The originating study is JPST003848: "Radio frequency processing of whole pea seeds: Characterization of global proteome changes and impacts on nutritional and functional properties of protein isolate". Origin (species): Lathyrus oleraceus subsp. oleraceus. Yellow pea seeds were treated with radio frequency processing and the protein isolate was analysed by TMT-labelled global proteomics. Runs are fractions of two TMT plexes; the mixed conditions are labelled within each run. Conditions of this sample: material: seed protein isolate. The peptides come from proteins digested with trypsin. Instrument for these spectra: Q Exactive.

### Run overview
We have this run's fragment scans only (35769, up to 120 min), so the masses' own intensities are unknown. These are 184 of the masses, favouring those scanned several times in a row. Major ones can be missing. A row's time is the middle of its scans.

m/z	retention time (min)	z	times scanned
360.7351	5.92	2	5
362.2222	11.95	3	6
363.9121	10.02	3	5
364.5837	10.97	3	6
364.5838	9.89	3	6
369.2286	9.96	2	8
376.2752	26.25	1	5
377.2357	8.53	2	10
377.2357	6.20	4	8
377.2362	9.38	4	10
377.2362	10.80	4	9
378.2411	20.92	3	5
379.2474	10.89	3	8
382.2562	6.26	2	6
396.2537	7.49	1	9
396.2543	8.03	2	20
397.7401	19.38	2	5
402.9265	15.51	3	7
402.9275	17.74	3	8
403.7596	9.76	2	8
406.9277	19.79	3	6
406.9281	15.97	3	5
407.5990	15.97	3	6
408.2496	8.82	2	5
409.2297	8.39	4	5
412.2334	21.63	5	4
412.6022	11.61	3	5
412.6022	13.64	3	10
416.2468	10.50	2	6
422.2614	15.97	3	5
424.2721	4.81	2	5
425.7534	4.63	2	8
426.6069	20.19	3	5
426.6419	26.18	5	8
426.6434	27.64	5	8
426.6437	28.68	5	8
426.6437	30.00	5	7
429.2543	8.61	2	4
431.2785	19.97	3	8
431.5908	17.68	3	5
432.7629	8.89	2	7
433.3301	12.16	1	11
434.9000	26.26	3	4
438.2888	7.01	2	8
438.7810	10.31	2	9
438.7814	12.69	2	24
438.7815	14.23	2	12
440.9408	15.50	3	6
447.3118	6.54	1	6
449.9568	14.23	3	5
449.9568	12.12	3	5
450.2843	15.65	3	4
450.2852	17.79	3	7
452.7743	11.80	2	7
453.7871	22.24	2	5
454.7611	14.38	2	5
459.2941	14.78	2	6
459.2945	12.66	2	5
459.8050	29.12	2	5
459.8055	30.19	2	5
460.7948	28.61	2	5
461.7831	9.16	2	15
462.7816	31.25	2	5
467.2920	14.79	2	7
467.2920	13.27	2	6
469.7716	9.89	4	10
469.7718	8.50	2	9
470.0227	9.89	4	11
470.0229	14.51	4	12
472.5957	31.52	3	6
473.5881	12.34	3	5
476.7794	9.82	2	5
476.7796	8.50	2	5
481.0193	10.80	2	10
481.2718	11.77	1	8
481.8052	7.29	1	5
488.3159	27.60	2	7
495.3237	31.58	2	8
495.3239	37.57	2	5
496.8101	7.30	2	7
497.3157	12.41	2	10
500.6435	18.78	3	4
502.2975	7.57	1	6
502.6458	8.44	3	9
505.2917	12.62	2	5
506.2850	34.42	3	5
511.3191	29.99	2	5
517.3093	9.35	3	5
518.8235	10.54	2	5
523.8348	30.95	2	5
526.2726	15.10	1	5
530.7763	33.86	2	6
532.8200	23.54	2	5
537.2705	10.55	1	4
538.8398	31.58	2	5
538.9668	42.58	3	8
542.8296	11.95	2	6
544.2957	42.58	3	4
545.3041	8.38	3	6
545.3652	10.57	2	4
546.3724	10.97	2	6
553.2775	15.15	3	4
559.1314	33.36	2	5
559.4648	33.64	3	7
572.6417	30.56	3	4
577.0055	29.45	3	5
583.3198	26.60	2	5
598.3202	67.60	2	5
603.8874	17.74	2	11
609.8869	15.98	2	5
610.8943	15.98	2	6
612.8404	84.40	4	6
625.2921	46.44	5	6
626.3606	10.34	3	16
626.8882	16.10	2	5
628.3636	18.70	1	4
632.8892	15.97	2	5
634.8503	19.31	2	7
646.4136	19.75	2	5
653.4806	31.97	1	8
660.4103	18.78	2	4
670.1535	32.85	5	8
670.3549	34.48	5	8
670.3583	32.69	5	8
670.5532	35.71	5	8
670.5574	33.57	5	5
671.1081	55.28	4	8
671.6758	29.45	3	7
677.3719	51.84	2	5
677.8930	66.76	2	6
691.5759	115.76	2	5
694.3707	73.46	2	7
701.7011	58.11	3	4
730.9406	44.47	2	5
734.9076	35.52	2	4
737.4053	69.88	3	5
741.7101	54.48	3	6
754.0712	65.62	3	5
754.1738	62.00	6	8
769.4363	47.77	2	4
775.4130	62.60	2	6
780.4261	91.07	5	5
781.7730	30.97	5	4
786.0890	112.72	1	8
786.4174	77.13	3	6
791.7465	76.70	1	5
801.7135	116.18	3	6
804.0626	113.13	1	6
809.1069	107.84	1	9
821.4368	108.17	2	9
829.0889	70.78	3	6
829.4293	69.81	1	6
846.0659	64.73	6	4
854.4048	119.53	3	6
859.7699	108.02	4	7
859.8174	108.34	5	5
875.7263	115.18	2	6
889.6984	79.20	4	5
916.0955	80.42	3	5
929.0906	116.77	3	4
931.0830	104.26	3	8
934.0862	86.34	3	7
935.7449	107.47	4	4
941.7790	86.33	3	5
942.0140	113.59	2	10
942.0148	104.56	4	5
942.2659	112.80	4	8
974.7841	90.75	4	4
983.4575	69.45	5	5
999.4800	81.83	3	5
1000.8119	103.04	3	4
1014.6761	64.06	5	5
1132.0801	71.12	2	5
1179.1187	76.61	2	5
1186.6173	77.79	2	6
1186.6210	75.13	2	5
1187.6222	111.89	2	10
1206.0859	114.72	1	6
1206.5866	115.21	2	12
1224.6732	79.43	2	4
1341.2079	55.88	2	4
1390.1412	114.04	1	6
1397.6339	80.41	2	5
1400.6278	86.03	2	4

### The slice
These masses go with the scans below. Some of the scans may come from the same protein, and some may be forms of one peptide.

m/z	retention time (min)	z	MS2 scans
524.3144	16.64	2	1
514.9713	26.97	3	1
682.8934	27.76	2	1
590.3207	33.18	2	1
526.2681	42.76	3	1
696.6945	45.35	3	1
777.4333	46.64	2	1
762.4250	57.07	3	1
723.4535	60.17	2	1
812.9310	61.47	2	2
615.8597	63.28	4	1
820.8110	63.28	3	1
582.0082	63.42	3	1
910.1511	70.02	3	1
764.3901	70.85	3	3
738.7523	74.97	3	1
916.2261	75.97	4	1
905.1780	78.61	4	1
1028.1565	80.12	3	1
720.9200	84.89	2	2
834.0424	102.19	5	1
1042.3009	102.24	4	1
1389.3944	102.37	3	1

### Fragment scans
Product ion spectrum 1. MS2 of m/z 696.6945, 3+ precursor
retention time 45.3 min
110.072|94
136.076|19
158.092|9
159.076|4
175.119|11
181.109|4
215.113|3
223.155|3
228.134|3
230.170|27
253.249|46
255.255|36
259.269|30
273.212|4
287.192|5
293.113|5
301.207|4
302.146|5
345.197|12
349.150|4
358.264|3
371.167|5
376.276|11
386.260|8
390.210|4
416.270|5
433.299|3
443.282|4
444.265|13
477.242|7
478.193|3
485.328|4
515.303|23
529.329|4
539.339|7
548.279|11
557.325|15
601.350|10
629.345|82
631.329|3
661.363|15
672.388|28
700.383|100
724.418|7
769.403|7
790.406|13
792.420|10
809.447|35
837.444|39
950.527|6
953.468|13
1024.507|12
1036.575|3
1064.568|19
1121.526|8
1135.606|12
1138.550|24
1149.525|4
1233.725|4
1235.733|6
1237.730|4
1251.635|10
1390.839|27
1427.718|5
Potential peptides:
  [TMT6plex]-DVANAHINAYEIASASGR (99%)
Fragment assignments: 175.119 y1, 390.210 y4, 477.242 y5, 548.279 y6, 661.363 y7, 790.406 y8, 953.468 y9, 1024.507 y10, 1138.550 y11, 1251.635 y12, 345.197 b1, 444.265 b2, 515.303 b3, 629.345 b4, 700.383 b5, 837.444 b6, 950.527 b7, 1064.568 b8, 1135.606 b9, 1427.718 b11, 158.092 y1-NH3, 215.113 y2-NH3, 302.146 y3-NH3, 1121.526 y11-NH3, 416.270 a2, 601.350 a4, 672.388 a5, 809.447 a6, 1036.575 a8, 159.076 int AS, 228.134 int IN, 293.113 int YE, 349.150 int NAY, 478.193 int NAYE, 110.072 imm. H, 136.076 imm. Y, 230.170 cleaved tag

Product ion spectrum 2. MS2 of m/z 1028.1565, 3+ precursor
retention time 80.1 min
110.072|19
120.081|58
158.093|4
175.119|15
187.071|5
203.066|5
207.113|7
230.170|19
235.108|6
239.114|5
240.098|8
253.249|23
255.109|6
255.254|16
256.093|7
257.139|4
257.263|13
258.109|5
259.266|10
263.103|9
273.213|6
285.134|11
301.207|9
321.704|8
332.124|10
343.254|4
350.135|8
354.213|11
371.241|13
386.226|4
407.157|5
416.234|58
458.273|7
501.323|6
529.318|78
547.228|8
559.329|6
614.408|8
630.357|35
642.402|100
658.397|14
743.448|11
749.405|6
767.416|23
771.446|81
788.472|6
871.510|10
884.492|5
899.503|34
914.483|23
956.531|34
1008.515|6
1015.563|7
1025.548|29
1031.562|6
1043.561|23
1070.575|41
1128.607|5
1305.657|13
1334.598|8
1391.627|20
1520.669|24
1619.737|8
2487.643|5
Potential peptides:
  [+229.1629]-ADLLEQGSFDSAVEGC[+45.9877]DGVFHTASPVR (85%)
  [+229.1629]-ADLLEQGSFDSAVEGC[+45.9877]DGVFHATSPVR (5%)
Two adjacent residues could be the other way round.
Fragment assignments for the first candidate: 175.119 y1, 371.241 y3, 458.273 y4, 630.357 y6, 767.416 y7, 914.483 y8, 1070.575 y10, 1334.598 y12, 1391.627 y13, 1520.669 y14, 1619.737 y15, 301.207 b1, 416.234 b2, 529.318 b3, 642.402 b4, 771.446 b5, 899.503 b6, 956.531 b7, 1043.561 b8, 1305.657 b10, 158.093 y1-NH3, 354.213 y3-NH3, 749.405 y7-H2O, 1025.548 b8-H2O, 273.213 a1, 501.323 a3, 614.408 a4, 743.448 a5, 871.510 a6, 1015.563 a8, 187.071 int EG, 203.066 int DS, 207.113 int SF-CO, 235.108 int SF, 239.114 int HT, 240.098 int EQ-H2O, 257.139 int FH-CO, 258.109 int EQ, 263.103 int FD, 285.134 int FH, 332.124 int SFD-H2O, 350.135 int SFD, 407.157 int GSFD, 110.072 imm. H, 120.081 imm. F, 230.170 cleaved tag

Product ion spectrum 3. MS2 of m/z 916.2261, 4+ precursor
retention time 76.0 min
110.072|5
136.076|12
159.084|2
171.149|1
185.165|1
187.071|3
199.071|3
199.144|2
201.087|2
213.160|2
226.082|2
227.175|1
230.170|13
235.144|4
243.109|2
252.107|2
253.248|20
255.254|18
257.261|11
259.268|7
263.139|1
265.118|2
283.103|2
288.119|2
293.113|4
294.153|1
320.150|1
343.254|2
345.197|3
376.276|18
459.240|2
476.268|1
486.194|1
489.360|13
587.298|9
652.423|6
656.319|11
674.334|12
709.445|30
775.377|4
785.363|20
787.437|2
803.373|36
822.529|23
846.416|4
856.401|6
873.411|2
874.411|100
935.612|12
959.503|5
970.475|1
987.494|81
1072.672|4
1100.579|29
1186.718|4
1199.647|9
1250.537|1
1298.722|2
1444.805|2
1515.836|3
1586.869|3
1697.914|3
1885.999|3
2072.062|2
Potential peptides:
  [TMT6plex]-DNQSEALIVVYEGEGNQAAEENHLLGYLK[TMT6plex] (99%)
Fragment assignments: 376.276 y1, 489.360 y2, 652.423 y3, 709.445 y4, 822.529 y5, 935.612 y6, 1072.672 y7, 1186.718 y8, 1444.805 y10, 1515.836 y11, 1586.869 y12, 1885.999 y15, 2072.062 y17, 345.197 b1, 459.240 b2, 587.298 b3, 674.334 b4, 803.373 b5, 874.411 b6, 987.494 b7, 1100.579 b8, 1199.647 b9, 1298.722 b10, 1697.914 y13-NH3, 656.319 b4-H2O, 785.363 b5-H2O, 856.401 b6-H2O, 970.475 b7-NH3, 775.377 a5, 846.416 a6, 959.503 a7, 171.149 int VV-CO, 185.165 int IV-CO, 187.071 int EG, 199.144 int VV, 201.087 int EA, 213.160 int IV, 227.175 int LI, 235.144 int VY-CO, 243.109 int NQ, 252.107 int NH, 263.139 int VY, 265.118 int YE-CO, 288.119 int SEA, 293.113 int YE, 110.072 imm. H, 136.076 imm. Y, 230.170 cleaved tag

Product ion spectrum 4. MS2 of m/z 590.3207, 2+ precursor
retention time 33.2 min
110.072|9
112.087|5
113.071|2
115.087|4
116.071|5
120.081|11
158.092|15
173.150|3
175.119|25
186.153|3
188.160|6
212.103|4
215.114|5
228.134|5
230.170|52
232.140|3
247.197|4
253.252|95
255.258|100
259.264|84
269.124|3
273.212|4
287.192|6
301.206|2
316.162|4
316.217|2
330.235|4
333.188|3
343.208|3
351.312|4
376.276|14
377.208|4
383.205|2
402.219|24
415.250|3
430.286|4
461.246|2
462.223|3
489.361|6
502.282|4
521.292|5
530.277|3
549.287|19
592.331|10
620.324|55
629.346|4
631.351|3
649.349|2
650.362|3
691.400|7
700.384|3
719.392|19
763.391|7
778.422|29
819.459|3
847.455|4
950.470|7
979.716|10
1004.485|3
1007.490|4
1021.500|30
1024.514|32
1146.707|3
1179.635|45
Potential peptides:
  [TMT6plex]-GDFAVQTGR (99%)
Fragment assignments: 175.119 y1, 232.140 y2, 333.188 y3, 461.246 y4, 631.351 y6, 778.422 y7, 287.192 b1, 402.219 b2, 549.287 b3, 620.324 b4, 719.392 b5, 847.455 b6, 158.092 y1-NH3, 215.114 y2-NH3, 316.162 y3-NH3, 521.292 a3, 592.331 a4, 691.400 a5, 819.459 a6, 1179.635 precursor, 112.087 imm. R-NH3, 120.081 imm. F, 230.170 cleaved tag

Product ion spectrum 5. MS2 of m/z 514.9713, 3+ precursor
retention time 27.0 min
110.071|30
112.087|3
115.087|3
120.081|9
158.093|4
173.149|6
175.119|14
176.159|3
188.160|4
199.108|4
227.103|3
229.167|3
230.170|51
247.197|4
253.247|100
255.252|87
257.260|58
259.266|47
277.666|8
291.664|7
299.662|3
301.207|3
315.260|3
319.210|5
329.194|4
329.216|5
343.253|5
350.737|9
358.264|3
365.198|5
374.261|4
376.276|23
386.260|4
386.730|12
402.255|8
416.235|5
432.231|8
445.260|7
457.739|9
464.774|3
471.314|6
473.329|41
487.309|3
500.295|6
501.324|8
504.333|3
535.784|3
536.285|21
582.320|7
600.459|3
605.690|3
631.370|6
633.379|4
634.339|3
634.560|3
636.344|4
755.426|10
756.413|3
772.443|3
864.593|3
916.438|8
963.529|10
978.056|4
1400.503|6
Potential peptides:
  [TMT6plex]-ATVRDPSNPK[TMT6plex] (99%)
Fragment assignments: 376.276 y1, 473.329 y2, 301.207 b1, 402.255 b2, 501.324 b3, 329.216 b4(2+), 386.730 b5(2+), 358.264 y1-H2O, 329.194 y4-NH3(2+), 755.426 b5-NH3, 374.261 a2, 112.087 imm. R-NH3, 230.170 cleaved tag

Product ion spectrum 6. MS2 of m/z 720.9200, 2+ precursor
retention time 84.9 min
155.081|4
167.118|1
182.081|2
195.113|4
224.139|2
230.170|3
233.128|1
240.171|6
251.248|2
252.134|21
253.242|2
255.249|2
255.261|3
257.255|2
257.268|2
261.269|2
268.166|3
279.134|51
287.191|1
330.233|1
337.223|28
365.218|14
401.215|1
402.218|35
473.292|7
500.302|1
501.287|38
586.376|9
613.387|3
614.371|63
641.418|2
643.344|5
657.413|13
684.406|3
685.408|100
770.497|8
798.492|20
Potential peptides: no reliable match

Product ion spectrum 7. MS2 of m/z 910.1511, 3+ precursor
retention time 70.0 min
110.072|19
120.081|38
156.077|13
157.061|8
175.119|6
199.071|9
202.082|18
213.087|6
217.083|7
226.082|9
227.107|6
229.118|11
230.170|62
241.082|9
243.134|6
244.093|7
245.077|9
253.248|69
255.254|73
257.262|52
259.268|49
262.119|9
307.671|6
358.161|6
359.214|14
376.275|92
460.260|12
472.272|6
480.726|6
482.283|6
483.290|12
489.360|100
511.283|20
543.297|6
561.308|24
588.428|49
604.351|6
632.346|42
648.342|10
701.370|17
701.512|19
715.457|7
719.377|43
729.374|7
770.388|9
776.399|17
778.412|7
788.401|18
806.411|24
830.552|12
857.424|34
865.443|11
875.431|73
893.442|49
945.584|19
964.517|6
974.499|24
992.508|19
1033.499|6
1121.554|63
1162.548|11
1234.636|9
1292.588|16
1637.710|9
Potential peptides:
  [TMT6plex]-ETTASSSVELNSSNFDELVIK[TMT6plex] (99%)
Fragment assignments: 376.275 y1, 489.360 y2, 588.428 y3, 701.512 y4, 830.552 y5, 945.584 y6, 359.214 b1, 460.260 b2, 561.308 b3, 632.346 b4, 719.377 b5, 806.411 b6, 893.442 b7, 992.508 b8, 1121.554 b9, 1234.636 b10, 543.297 b3-H2O, 701.370 b5-H2O, 788.401 b6-H2O, 875.431 b7-H2O, 974.499 b8-H2O, 604.351 a4, 778.412 a6, 865.443 a7, 964.517 a8, 202.082 int NS, 217.083 int DE-CO, 229.118 int VE, 243.134 int EL, 245.077 int DE, 262.119 int NF, 358.161 int DEL, 120.081 imm. F, 230.170 cleaved tag

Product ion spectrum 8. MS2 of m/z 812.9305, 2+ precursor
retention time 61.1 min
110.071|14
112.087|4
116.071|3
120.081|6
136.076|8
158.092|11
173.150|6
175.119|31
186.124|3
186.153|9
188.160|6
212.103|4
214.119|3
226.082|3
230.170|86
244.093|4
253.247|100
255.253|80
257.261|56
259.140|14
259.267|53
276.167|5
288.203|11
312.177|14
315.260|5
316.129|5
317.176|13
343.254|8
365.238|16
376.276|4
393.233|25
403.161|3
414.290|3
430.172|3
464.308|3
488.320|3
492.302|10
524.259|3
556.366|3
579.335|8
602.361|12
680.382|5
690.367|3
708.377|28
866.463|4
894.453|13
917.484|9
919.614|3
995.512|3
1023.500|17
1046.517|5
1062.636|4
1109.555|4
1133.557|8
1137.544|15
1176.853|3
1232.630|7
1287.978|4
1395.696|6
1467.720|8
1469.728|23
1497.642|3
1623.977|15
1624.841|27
Potential peptides:
  [TMT6plex]-YVSEWENVITR (99%)
Fragment assignments: 175.119 y1, 276.167 y2, 488.320 y4, 602.361 y5, 917.484 y7, 1046.517 y8, 1133.557 y9, 1232.630 y10, 393.233 b1, 492.302 b2, 579.335 b3, 708.377 b4, 894.453 b5, 1023.500 b6, 1137.544 b7, 158.092 y1-NH3, 259.140 y2-NH3, 690.367 b4-H2O, 365.238 a1, 464.308 a2, 680.382 a4, 866.463 a5, 403.161 int SEW, 430.172 int WEN, 112.087 imm. R-NH3, 136.076 imm. Y, 230.170 cleaved tag

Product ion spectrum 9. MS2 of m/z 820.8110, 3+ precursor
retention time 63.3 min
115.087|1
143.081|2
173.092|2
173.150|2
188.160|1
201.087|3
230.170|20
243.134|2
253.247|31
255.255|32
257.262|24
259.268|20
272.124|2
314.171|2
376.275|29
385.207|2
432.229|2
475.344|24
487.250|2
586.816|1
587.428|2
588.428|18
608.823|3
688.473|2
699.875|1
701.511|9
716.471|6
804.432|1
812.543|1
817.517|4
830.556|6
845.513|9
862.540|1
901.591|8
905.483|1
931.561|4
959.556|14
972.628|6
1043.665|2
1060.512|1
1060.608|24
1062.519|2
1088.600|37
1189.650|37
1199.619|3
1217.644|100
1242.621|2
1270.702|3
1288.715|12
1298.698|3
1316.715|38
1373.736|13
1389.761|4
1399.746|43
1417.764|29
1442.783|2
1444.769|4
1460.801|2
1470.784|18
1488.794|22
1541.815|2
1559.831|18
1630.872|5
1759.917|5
Potential peptides:
  [TMT6plex]-K[TMT6plex]EENEEVTAAAELLVK[TMT6plex] (99%)
Fragment assignments: 376.275 y1, 475.344 y2, 588.428 y3, 701.511 y4, 830.556 y5, 901.591 y6, 972.628 y7, 1043.665 y8, 587.428 b1, 716.471 b2, 845.513 b3, 959.556 b4, 1088.600 b5, 1217.644 b6, 1316.715 b7, 1417.764 b8, 1488.794 b9, 1559.831 b10, 1630.872 b11, 1759.917 b12, 812.543 y5-H2O, 1298.698 b7-H2O, 1399.746 b8-H2O, 1470.784 b9-H2O, 1541.815 b10-H2O, 688.473 a2, 817.517 a3, 931.561 a4, 1060.608 a5, 1189.650 a6, 1288.715 a7, 1389.761 a8, 1460.801 a9, 115.087 int AA-CO, 143.081 int AA, 173.092 int TA, 201.087 int AE, 243.134 int EL, 272.124 int AAE, 314.171 int AEL, 385.207 int AAEL, 230.170 cleaved tag

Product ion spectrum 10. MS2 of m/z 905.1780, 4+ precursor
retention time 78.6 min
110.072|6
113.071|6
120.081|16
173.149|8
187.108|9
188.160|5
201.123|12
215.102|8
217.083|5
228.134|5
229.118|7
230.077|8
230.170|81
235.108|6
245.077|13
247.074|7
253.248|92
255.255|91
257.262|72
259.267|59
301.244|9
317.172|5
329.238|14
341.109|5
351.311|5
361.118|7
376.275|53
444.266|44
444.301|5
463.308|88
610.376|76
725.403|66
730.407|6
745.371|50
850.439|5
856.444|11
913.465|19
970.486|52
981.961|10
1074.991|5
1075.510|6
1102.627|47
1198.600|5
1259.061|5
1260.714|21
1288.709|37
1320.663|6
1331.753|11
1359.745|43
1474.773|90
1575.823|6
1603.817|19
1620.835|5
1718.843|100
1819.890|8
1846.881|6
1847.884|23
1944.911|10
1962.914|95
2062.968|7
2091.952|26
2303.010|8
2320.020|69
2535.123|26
Potential peptides:
  [TMT6plex]-VDWDK[TMT6plex]WADEDEDEGGDVDLGGMDFSK[TMT6plex] (99%)
Fragment assignments: 376.275 y1, 463.308 y2, 610.376 y3, 725.403 y4, 856.444 y5, 913.465 y6, 970.486 y7, 1198.600 y9, 329.238 b1, 444.266 b2, 745.371 b4, 1102.627 b5, 1288.709 b6, 1359.745 b7, 1474.773 b8, 1603.817 b9, 1718.843 b10, 1847.884 b11, 1962.914 b12, 981.961 b12(2+), 2091.952 b13, 1074.991 b14(2+), 2535.123 b18, 1944.911 b12-H2O, 2303.010 b16-H2O, 1259.061 b18-H2O(2+), 301.244 a1, 1260.714 a6, 1331.753 a7, 1575.823 a9, 1819.890 a11, 187.108 int DV-CO, 201.123 int DL-CO, 215.102 int DV, 217.083 int DE-CO, 228.134 int LGG, 229.118 int DL, 230.077 int GGD, 235.108 int FS, 245.077 int DE, 247.074 int MD, 361.118 int GGMD, 730.407 int DK[TMT6plex]WA, 120.081 imm. F, 230.170 cleaved tag

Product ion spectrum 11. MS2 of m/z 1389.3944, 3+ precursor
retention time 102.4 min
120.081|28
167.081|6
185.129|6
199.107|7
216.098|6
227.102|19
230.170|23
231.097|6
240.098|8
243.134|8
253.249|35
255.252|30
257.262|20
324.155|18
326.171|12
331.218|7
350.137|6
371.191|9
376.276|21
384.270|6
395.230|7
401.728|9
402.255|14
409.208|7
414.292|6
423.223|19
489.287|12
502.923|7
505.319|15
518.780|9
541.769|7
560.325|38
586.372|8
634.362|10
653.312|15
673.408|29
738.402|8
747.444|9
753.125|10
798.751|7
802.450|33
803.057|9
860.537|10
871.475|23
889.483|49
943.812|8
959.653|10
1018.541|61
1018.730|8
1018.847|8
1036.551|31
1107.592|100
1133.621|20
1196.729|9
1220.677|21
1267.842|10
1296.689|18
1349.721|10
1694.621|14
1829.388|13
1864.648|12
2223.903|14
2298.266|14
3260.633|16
Potential peptides:
  [TMT6plex]-TASAIESFALEQLETNVAPPEVTELYSADILEEK[TMT6plex] (99%)
Fragment assignments: 376.276 y1, 505.319 y2, 634.362 y3, 747.444 y4, 860.537 y5, 1133.621 y8, 1296.689 y9, 331.218 b1, 402.255 b2, 489.287 b3, 560.325 b4, 673.408 b5, 802.450 b6, 889.483 b7, 1036.551 b8, 1107.592 b9, 1220.677 b10, 1349.721 b11, 871.475 b7-H2O, 1018.541 b8-H2O, 185.129 int AI, 199.107 int PE-CO, 216.098 int TN, 227.102 int PE, 231.097 int ET, 243.134 int IE, 324.155 int PPE, 326.171 int PEV, 371.191 int LEQ, 423.223 int PPEV, 653.312 int PPEVTE, 120.081 imm. F, 230.170 cleaved tag

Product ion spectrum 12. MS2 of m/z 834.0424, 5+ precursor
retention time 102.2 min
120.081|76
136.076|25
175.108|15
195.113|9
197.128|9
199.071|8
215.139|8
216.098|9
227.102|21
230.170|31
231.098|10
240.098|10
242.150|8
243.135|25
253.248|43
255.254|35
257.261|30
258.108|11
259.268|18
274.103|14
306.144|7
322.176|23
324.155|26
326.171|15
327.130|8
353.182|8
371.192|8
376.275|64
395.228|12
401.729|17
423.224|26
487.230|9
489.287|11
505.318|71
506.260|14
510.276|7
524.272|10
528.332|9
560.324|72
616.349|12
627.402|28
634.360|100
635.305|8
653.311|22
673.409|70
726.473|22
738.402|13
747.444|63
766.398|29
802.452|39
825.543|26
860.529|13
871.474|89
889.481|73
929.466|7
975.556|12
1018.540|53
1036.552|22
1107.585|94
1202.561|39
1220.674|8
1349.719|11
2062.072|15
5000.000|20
The same neutral mass as scan 11, at another charge and at about the same time. Shared peaks include scan 11's b9, b10, b11, y1, y2, y3, y4 and y5.
Potential peptides:
  [TMT6plex]-TASAIESFALEQLETNVAPPEVTELYSADILEEK[TMT6plex] (90%)
Fragment assignments: 376.275 y1, 505.318 y2, 634.360 y3, 747.444 y4, 860.529 y5, 975.556 y6, 2062.072 y16, 489.287 b3, 560.324 b4, 673.409 b5, 802.452 b6, 889.481 b7, 1036.552 b8, 1107.585 b9, 1220.674 b10, 1349.719 b11, 616.349 y3-H2O, 871.474 b7-H2O, 1018.540 b8-H2O, 195.113 int PP, 215.139 int IE-CO, 216.098 int TN, 227.102 int PE, 231.098 int ET, 240.098 int EQ-H2O, 242.150 int QL, 243.135 int IE, 258.108 int EQ, 274.103 int SAD, 306.144 int SFA, 324.155 int PPE, 326.171 int PEV, 353.182 int LEQ-H2O, 371.192 int LEQ, 423.224 int PPEV, 524.272 int PPEVT, 653.311 int PPEVTE, 120.081 imm. F, 136.076 imm. Y, 230.170 cleaved tag

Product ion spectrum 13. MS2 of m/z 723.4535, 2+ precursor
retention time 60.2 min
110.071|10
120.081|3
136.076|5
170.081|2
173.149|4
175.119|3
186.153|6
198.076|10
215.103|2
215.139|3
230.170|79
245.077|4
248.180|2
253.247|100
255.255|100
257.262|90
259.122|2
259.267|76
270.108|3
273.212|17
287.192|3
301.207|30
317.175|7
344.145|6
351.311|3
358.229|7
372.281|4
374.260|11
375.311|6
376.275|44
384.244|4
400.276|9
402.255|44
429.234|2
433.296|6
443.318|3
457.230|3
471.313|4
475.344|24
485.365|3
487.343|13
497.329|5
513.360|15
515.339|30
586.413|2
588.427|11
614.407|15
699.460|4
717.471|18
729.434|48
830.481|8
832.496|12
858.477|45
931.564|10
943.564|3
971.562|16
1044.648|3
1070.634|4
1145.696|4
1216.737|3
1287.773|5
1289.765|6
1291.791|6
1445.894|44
Potential peptides:
  [TMT6plex]-ATIVDEIVK[TMT6plex] (99%)
Fragment assignments: 376.275 y1, 475.344 y2, 588.427 y3, 717.471 y4, 832.496 y5, 931.564 y6, 1044.648 y7, 1145.696 y8, 301.207 b1, 402.255 b2, 515.339 b3, 614.407 b4, 729.434 b5, 858.477 b6, 971.562 b7, 1070.634 b8, 699.460 y4-H2O, 384.244 b2-H2O, 497.329 b3-H2O, 273.212 a1, 374.260 a2, 487.343 a3, 586.413 a4, 830.481 a6, 943.564 a7, 1445.894 precursor, 344.145 int VDE, 429.234 int TIVD, 457.230 int IVDE, 230.170 cleaved tag

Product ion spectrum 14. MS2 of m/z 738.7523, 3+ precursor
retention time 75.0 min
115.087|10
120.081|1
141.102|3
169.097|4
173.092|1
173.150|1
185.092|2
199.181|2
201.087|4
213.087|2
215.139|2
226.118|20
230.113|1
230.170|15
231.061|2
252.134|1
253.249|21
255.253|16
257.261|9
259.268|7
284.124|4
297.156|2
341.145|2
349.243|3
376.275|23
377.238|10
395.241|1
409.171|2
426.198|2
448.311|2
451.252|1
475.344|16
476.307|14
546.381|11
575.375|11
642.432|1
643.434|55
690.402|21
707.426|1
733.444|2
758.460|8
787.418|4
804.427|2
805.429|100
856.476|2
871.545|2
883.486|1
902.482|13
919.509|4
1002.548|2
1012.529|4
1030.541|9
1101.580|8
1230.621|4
Potential peptides:
  [TMT6plex]-FVVDDPQAELIDPAVK[TMT6plex] (99%)
Fragment assignments: 376.275 y1, 475.344 y2, 546.381 y3, 643.434 y4, 758.460 y5, 871.545 y6, 919.509 y15(2+), 377.238 b1, 476.307 b2, 575.375 b3, 690.402 b4, 805.429 b5, 902.482 b6, 1030.541 b7, 1101.580 b8, 1230.621 b9, 787.418 b5-H2O, 1012.529 b7-H2O, 349.243 a1, 448.311 a2, 1002.548 a7, 141.102 int PA-CO, 169.097 int PA, 173.092 int AE-CO, 185.092 int DP-CO, 201.087 int AE, 213.087 int DP, 226.118 int PQ, 231.061 int DD, 284.124 int DPA, 297.156 int PQA, 341.145 int DPQ, 426.198 int PQAE, 120.081 imm. F, 230.170 cleaved tag

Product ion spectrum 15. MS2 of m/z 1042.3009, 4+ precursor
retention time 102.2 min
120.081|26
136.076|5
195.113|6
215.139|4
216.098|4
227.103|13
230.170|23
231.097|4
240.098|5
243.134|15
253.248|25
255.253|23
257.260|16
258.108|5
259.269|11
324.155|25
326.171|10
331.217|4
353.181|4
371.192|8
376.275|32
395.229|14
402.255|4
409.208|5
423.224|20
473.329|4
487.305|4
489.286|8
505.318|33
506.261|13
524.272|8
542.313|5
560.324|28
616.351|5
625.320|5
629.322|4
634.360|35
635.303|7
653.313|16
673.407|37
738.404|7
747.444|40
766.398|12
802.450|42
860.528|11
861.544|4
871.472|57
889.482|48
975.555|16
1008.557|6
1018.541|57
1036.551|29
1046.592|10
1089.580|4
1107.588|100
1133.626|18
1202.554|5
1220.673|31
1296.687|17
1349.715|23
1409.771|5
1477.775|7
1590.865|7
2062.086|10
Same neutral mass as scan 12, in a different charge state and at about the same time. The peaks in common include that scan's b11, y1, y2, y3, y4, y5, y6 and y16.
Potential peptides:
  [TMT6plex]-TASAIESFALEQLETNVAPPEVTELYSADILEEK[TMT6plex] (99%)
Fragment assignments: 376.275 y1, 505.318 y2, 634.360 y3, 747.444 y4, 860.528 y5, 975.555 y6, 1046.592 y7, 1133.626 y8, 1296.687 y9, 1409.771 y10, 2062.086 y16, 331.217 b1, 402.255 b2, 489.286 b3, 560.324 b4, 673.407 b5, 802.450 b6, 889.482 b7, 1036.551 b8, 1107.588 b9, 1220.673 b10, 1349.715 b11, 1477.775 b12, 1590.865 b13, 487.305 y2-H2O, 616.351 y3-H2O, 542.313 b4-H2O, 871.472 b7-H2O, 1018.541 b8-H2O, 1089.580 b9-H2O, 1008.557 a8, 195.113 int PP, 215.139 int IE-CO, 216.098 int TN, 227.103 int PE, 231.097 int ET, 240.098 int EQ-H2O, 243.134 int IE, 258.108 int EQ, 324.155 int PPE, 326.171 int PEV, 353.181 int LEQ-H2O, 371.192 int LEQ, 423.224 int PPEV, 524.272 int PPEVT, 653.313 int PPEVTE, 120.081 imm. F, 136.076 imm. Y, 230.170 cleaved tag

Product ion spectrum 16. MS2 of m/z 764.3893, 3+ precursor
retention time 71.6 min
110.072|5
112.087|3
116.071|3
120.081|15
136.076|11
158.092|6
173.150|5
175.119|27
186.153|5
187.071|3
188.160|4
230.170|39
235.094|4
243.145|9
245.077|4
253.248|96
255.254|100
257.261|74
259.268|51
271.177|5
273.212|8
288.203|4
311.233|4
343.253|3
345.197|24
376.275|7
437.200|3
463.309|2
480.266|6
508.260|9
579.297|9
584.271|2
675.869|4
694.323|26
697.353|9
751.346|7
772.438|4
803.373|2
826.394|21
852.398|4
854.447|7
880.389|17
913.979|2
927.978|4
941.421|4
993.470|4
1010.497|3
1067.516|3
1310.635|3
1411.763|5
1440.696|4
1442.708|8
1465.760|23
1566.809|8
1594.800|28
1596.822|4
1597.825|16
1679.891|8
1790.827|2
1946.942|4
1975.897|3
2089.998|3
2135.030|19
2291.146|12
Potential peptides:
  [+229.1629]-DYADGELK[+229.1629]DELFC[+45.9877]IR (90%)
Fragment assignments: 175.119 y1, 288.203 y2, 437.200 y3, 584.271 y4, 697.353 y5, 826.394 y6, 941.421 y7, 1411.763 y9, 1597.825 y11, 1946.942 y14, 345.197 b1, 508.260 b2, 579.297 b3, 694.323 b4, 751.346 b5, 880.389 b6, 993.470 b7, 675.869 b8(2+), 1465.760 b9, 1594.800 b10, 854.447 b11(2+), 927.978 b12(2+), 158.092 y1-NH3, 271.177 y2-NH3, 480.266 a2, 852.398 a6, 1566.809 a10, 2291.146 precursor, 112.087 imm. R-NH3, 120.081 imm. F, 136.076 imm. Y, 230.170 cleaved tag

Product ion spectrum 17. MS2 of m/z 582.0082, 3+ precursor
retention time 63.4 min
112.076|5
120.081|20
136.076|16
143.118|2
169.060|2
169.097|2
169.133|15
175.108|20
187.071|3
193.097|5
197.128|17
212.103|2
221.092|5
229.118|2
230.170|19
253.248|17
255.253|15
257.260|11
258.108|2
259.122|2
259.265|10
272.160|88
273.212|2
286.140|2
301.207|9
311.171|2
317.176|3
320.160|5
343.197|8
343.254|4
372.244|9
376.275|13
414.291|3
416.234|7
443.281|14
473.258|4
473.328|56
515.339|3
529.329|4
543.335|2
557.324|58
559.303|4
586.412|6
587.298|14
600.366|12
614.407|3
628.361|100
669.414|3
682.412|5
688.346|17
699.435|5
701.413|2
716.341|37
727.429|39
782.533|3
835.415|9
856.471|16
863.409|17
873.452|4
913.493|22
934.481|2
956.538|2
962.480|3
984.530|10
Potential peptides:
  [TMT6plex]-ADGNEFVPVIPK[TMT6plex] (99%)
Fragment assignments: 376.275 y1, 473.328 y2, 586.412 y3, 782.533 y5, 301.207 b1, 416.234 b2, 473.258 b3, 587.298 b4, 716.341 b5, 863.409 b6, 962.480 b7, 273.212 a1, 559.303 a4, 688.346 a5, 835.415 a6, 934.481 a7, 120.081 imm. F, 230.170 cleaved tag

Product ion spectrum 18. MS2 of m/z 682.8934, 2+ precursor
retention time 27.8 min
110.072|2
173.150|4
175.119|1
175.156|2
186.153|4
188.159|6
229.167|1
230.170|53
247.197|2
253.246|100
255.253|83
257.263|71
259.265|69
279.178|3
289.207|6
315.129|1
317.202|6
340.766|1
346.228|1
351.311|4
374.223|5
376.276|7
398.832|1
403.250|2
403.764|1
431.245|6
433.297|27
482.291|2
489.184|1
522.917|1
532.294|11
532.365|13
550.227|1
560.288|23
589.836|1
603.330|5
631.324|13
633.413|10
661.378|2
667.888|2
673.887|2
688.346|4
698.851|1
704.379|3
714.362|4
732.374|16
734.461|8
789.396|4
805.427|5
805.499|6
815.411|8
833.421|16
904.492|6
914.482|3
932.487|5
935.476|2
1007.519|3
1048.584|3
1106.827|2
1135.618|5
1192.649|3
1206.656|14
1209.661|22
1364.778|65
Potential peptides:
  [TMT6plex]-SGGEATTVGK[TMT6plex] (99%)
Fragment assignments: 376.276 y1, 433.297 y2, 532.365 y3, 633.413 y4, 734.461 y5, 805.499 y6, 403.250 y6(2+), 1048.584 y9, 317.202 b1, 374.223 b2, 431.245 b3, 560.288 b4, 631.324 b5, 732.374 b6, 833.421 b7, 932.487 b8, 714.362 b6-H2O, 815.411 b7-H2O, 914.482 b8-H2O, 289.207 a1, 346.228 a2, 532.294 a4, 603.330 a5, 704.379 a6, 805.427 a7, 904.492 a8, 673.887 precursor-H2O(2+), 1364.778 precursor, 315.129 int GGEA, 230.170 cleaved tag

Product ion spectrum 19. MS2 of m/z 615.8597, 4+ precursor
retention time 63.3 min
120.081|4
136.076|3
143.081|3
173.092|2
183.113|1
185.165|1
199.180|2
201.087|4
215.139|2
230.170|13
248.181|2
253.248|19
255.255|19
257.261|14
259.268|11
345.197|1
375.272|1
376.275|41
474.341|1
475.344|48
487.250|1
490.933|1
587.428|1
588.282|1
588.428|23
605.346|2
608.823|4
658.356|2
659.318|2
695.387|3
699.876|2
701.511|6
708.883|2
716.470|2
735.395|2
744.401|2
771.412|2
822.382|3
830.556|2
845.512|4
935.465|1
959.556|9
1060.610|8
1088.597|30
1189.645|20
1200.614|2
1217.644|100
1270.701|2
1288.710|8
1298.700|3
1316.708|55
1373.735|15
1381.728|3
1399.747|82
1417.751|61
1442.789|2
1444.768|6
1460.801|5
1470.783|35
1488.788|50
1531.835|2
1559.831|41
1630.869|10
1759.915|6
The same neutral mass as scan 9, at another charge and at about the same time. Shared peaks include scan 9's b10, b11, b12, y1, y2, y3, y4 and y5.
Potential peptides:
  [TMT6plex]-K[TMT6plex]EENEEVTAAAELLVK[TMT6plex] (99%)
Fragment assignments: 376.275 y1, 475.344 y2, 588.428 y3, 701.511 y4, 830.556 y5, 587.428 b1, 716.470 b2, 845.512 b3, 959.556 b4, 1088.597 b5, 1217.644 b6, 1316.708 b7, 1417.751 b8, 1488.788 b9, 1559.831 b10, 1630.869 b11, 1759.915 b12, 1200.614 b6-NH3, 1298.700 b7-H2O, 1399.747 b8-H2O, 1470.783 b9-H2O, 771.412 b10-H2O(2+), 1060.610 a5, 1189.645 a6, 1288.710 a7, 1460.801 a9, 1531.835 a10, 143.081 int AA, 173.092 int TA, 201.087 int AE, 230.170 cleaved tag

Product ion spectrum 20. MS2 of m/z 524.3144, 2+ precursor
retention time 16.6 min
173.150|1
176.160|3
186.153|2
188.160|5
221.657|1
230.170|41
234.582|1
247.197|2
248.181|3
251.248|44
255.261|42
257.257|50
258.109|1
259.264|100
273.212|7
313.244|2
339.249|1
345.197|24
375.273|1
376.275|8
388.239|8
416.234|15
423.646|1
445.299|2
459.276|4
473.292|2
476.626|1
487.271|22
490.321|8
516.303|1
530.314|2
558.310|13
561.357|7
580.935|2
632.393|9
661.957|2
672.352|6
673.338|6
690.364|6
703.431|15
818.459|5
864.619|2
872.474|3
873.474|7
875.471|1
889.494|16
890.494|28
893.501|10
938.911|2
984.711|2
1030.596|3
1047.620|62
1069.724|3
Potential peptides:
  [TMT6plex]-DAAAGK[TMT6plex]G (90%)
Fragment assignments: 490.321 y3, 561.357 y4, 632.393 y5, 703.431 y6, 345.197 b1, 416.234 b2, 487.271 b3, 558.310 b4, 473.292 y3-NH3, 388.239 a2, 459.276 a3, 530.314 a4, 1047.620 precursor, 230.170 cleaved tag

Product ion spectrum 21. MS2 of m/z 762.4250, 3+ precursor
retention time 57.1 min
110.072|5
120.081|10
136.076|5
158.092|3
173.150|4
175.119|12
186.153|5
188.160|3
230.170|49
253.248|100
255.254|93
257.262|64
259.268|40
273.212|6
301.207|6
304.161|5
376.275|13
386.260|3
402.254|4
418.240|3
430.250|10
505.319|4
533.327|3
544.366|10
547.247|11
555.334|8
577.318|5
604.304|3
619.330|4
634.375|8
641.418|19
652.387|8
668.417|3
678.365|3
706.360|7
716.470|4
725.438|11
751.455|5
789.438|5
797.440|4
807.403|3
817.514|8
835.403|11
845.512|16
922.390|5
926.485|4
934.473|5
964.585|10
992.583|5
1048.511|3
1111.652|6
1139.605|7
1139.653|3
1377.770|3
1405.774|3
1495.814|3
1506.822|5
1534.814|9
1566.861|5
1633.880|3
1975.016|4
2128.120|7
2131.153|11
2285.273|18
Potential peptides:
  [TMT6plex]-AEFEEVNK[TMT6plex]EVFEK[TMT6plex] (99%)
Fragment assignments: 376.275 y1, 505.319 y2, 652.387 y3, 751.455 y4, 301.207 b1, 430.250 b2, 577.318 b3, 706.360 b4, 835.403 b5, 934.473 b6, 1048.511 b7, 1405.774 b8, 1534.814 b9, 1633.880 b10, 634.375 y3-H2O, 273.212 a1, 402.254 a2, 678.365 a4, 807.403 a5, 1377.770 a8, 1506.822 a9, 2285.273 precursor, 120.081 imm. F, 230.170 cleaved tag

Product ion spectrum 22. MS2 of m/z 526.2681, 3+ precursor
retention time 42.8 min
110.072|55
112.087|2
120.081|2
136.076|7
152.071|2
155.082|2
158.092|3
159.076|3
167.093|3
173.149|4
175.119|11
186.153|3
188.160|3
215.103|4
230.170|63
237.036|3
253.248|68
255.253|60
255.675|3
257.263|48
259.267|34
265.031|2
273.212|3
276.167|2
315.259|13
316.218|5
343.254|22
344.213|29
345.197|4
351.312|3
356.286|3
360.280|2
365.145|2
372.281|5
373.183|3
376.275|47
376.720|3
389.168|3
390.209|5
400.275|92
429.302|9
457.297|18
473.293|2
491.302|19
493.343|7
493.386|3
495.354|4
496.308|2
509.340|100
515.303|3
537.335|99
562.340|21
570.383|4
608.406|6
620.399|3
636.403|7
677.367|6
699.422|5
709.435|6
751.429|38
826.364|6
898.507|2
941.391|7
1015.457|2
Potential peptides:
  [+229.1629]-LGHVDC[+45.9877]DADK[+229.1629] (90%)
Fragment assignments: 376.275 y1, 491.302 y2, 562.340 y3, 677.367 y4, 826.364 y5, 941.391 y6, 343.254 b1, 400.275 b2, 537.335 b3, 636.403 b4, 751.429 b5, 1015.457 b7, 473.293 y2-H2O, 315.259 a1, 372.281 a2, 509.340 a3, 608.406 a4, 215.103 int VD, 237.036 int DC[+45.9877]-CO, 265.031 int DC[+45.9877], 110.072 imm. H, 230.170 cleaved tag

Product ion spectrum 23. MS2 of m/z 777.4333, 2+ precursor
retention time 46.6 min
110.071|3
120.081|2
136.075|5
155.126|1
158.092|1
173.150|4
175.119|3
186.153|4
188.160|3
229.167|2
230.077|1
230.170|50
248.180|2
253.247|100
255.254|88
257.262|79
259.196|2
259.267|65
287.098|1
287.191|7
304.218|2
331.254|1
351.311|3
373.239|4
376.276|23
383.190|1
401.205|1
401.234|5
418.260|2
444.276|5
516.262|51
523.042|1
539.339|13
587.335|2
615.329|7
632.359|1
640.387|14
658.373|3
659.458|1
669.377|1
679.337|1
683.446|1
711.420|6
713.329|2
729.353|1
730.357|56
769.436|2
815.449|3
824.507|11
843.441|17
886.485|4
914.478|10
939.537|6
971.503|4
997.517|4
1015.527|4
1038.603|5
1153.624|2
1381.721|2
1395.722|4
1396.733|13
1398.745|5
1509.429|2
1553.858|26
Potential peptides:
  [TMT6plex]-GNDVDLATYK[TMT6plex] (99%)
Fragment assignments: 376.276 y1, 539.339 y2, 640.387 y3, 711.420 y4, 824.507 y5, 939.537 y6, 1038.603 y7, 1153.624 y8, 287.191 b1, 401.234 b2, 516.262 b3, 615.329 b4, 730.357 b5, 843.441 b6, 914.478 b7, 1015.527 b8, 713.329 b5-NH3, 997.517 b8-H2O, 259.196 a1, 373.239 a2, 587.335 a4, 815.449 a6, 886.485 a7, 1553.858 precursor, 401.205 int DLAT, 136.075 imm. Y, 230.170 cleaved tag

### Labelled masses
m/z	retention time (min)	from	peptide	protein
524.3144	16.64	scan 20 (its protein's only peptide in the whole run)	[TMT6plex]-DAAAGK[TMT6plex]G	Uncharacterized protein (A0A9D4ZSF1) (rests on one peptide)
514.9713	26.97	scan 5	[TMT6plex]-ATVRDPSNPK[TMT6plex]	a variant or close relative of NAD-dependent epimerase/dehydratase domain-containing protein (A0A9D5APK9)
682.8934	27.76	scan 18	[TMT6plex]-SGGEATTVGK[TMT6plex]	Co-chaperone protein p23 (A0A9D4XR91)
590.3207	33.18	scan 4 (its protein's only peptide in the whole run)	[TMT6plex]-GDFAVQTGR	NDPK2 (rests on one peptide)
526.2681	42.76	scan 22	[+229.1629]-LGHVDC[+45.9877]DADK[+229.1629]	protein disulfide-isomerase (A0A9D4Y8K6)
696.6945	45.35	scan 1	[TMT6plex]-DVANAHINAYEIASASGR	NAD-dependent epimerase/dehydratase domain-containing protein (A0A9D5APK9)
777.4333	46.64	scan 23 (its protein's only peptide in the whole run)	[TMT6plex]-GNDVDLATYK[TMT6plex]	Glutathione peroxidase (A0A9D4VI11) (rests on one peptide)
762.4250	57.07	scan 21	[TMT6plex]-AEFEEVNK[TMT6plex]EVFEK[TMT6plex]	Heat shock 70 kDa protein 8 (A0A9D5A9T4)
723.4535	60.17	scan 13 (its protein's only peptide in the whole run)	[TMT6plex]-ATIVDEIVK[TMT6plex]	Thioredoxin-like fold domain-containing protein (A0A9D4VMF1) (rests on one peptide)
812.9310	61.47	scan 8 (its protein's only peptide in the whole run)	[TMT6plex]-YVSEWENVITR	isoleucine--tRNA ligase (A0A9D4VQP5) (rests on one peptide)
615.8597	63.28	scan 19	[TMT6plex]-K[TMT6plex]EENEEVTAAAELLVK[TMT6plex]	Ran-binding protein 1 c (A0A9D5BI24)
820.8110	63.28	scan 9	[TMT6plex]-K[TMT6plex]EENEEVTAAAELLVK[TMT6plex]	Ran-binding protein 1 c (A0A9D5BI24)
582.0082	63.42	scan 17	[TMT6plex]-ADGNEFVPVIPK[TMT6plex]	a variant or close relative of Heat shock 70 kDa protein 8 (A0A9D5A9T4)
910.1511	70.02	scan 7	[TMT6plex]-ETTASSSVELNSSNFDELVIK[TMT6plex]	protein disulfide-isomerase (A0A9D4Y8K6)
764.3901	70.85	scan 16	[+229.1629]-DYADGELK[+229.1629]DELFC[+45.9877]IR	Ran-binding protein 1 c (A0A9D5BI24)
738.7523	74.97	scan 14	[TMT6plex]-FVVDDPQAELIDPAVK[TMT6plex]	NAD-dependent epimerase/dehydratase domain-containing protein (A0A9D5APK9)
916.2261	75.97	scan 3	[TMT6plex]-DNQSEALIVVYEGEGNQAAEENHLLGYLK[TMT6plex]	a variant or close relative of Heat shock 70 kDa protein 8 (A0A9D5A9T4)
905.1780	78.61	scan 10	[TMT6plex]-VDWDK[TMT6plex]WADEDEDEGGDVDLGGMDFSK[TMT6plex]	Co-chaperone protein p23 (A0A9D4XR91)
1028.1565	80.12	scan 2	[+229.1629]-ADLLEQGSFDSAVEGC[+45.9877]DGVFHTASPVR	NAD-dependent epimerase/dehydratase domain-containing protein (A0A9D5APK9)
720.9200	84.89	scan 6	unassigned	-
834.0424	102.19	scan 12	[TMT6plex]-TASAIESFALEQLETNVAPPEVTELYSADILEEK[TMT6plex]	protein disulfide-isomerase (A0A9D4Y8K6)
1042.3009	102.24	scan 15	[TMT6plex]-TASAIESFALEQLETNVAPPEVTELYSADILEEK[TMT6plex]	protein disulfide-isomerase (A0A9D4Y8K6)
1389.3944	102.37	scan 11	[TMT6plex]-TASAIESFALEQLETNVAPPEVTELYSADILEEK[TMT6plex]	protein disulfide-isomerase (A0A9D4Y8K6)

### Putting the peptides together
- Scans 1, 2, 5 and 14: 4 peptides of NAD-dependent epimerase/dehydratase domain-containing protein (KIW84_043819, A0A9D5APK9) or of its close relatives.
- Scans 3, 17 and 21: 3 peptides of Heat shock 70 kDa protein 8 (KIW84_065475, A0A9D5A9T4) or of its close relatives.
- Scans 7, 11, 12, 15 and 22: 3 peptides of protein disulfide-isomerase (KIW84_020884, A0A9D4Y8K6). These scans cover residues 155-175, 212-221 and 253-286 of its 435 residues.
- Scans 9, 16 and 19: 2 peptides of Ran-binding protein 1 c (KIW84_012648, A0A9D5BI24). These scans cover residues 122-136 and 159-174 of its 225 residues.
- Scans 10 and 18: 2 peptides of Co-chaperone protein p23 (KIW84_030986, A0A9D4XR91). These scans cover residues 113-138 and 237-246 of its 252 residues.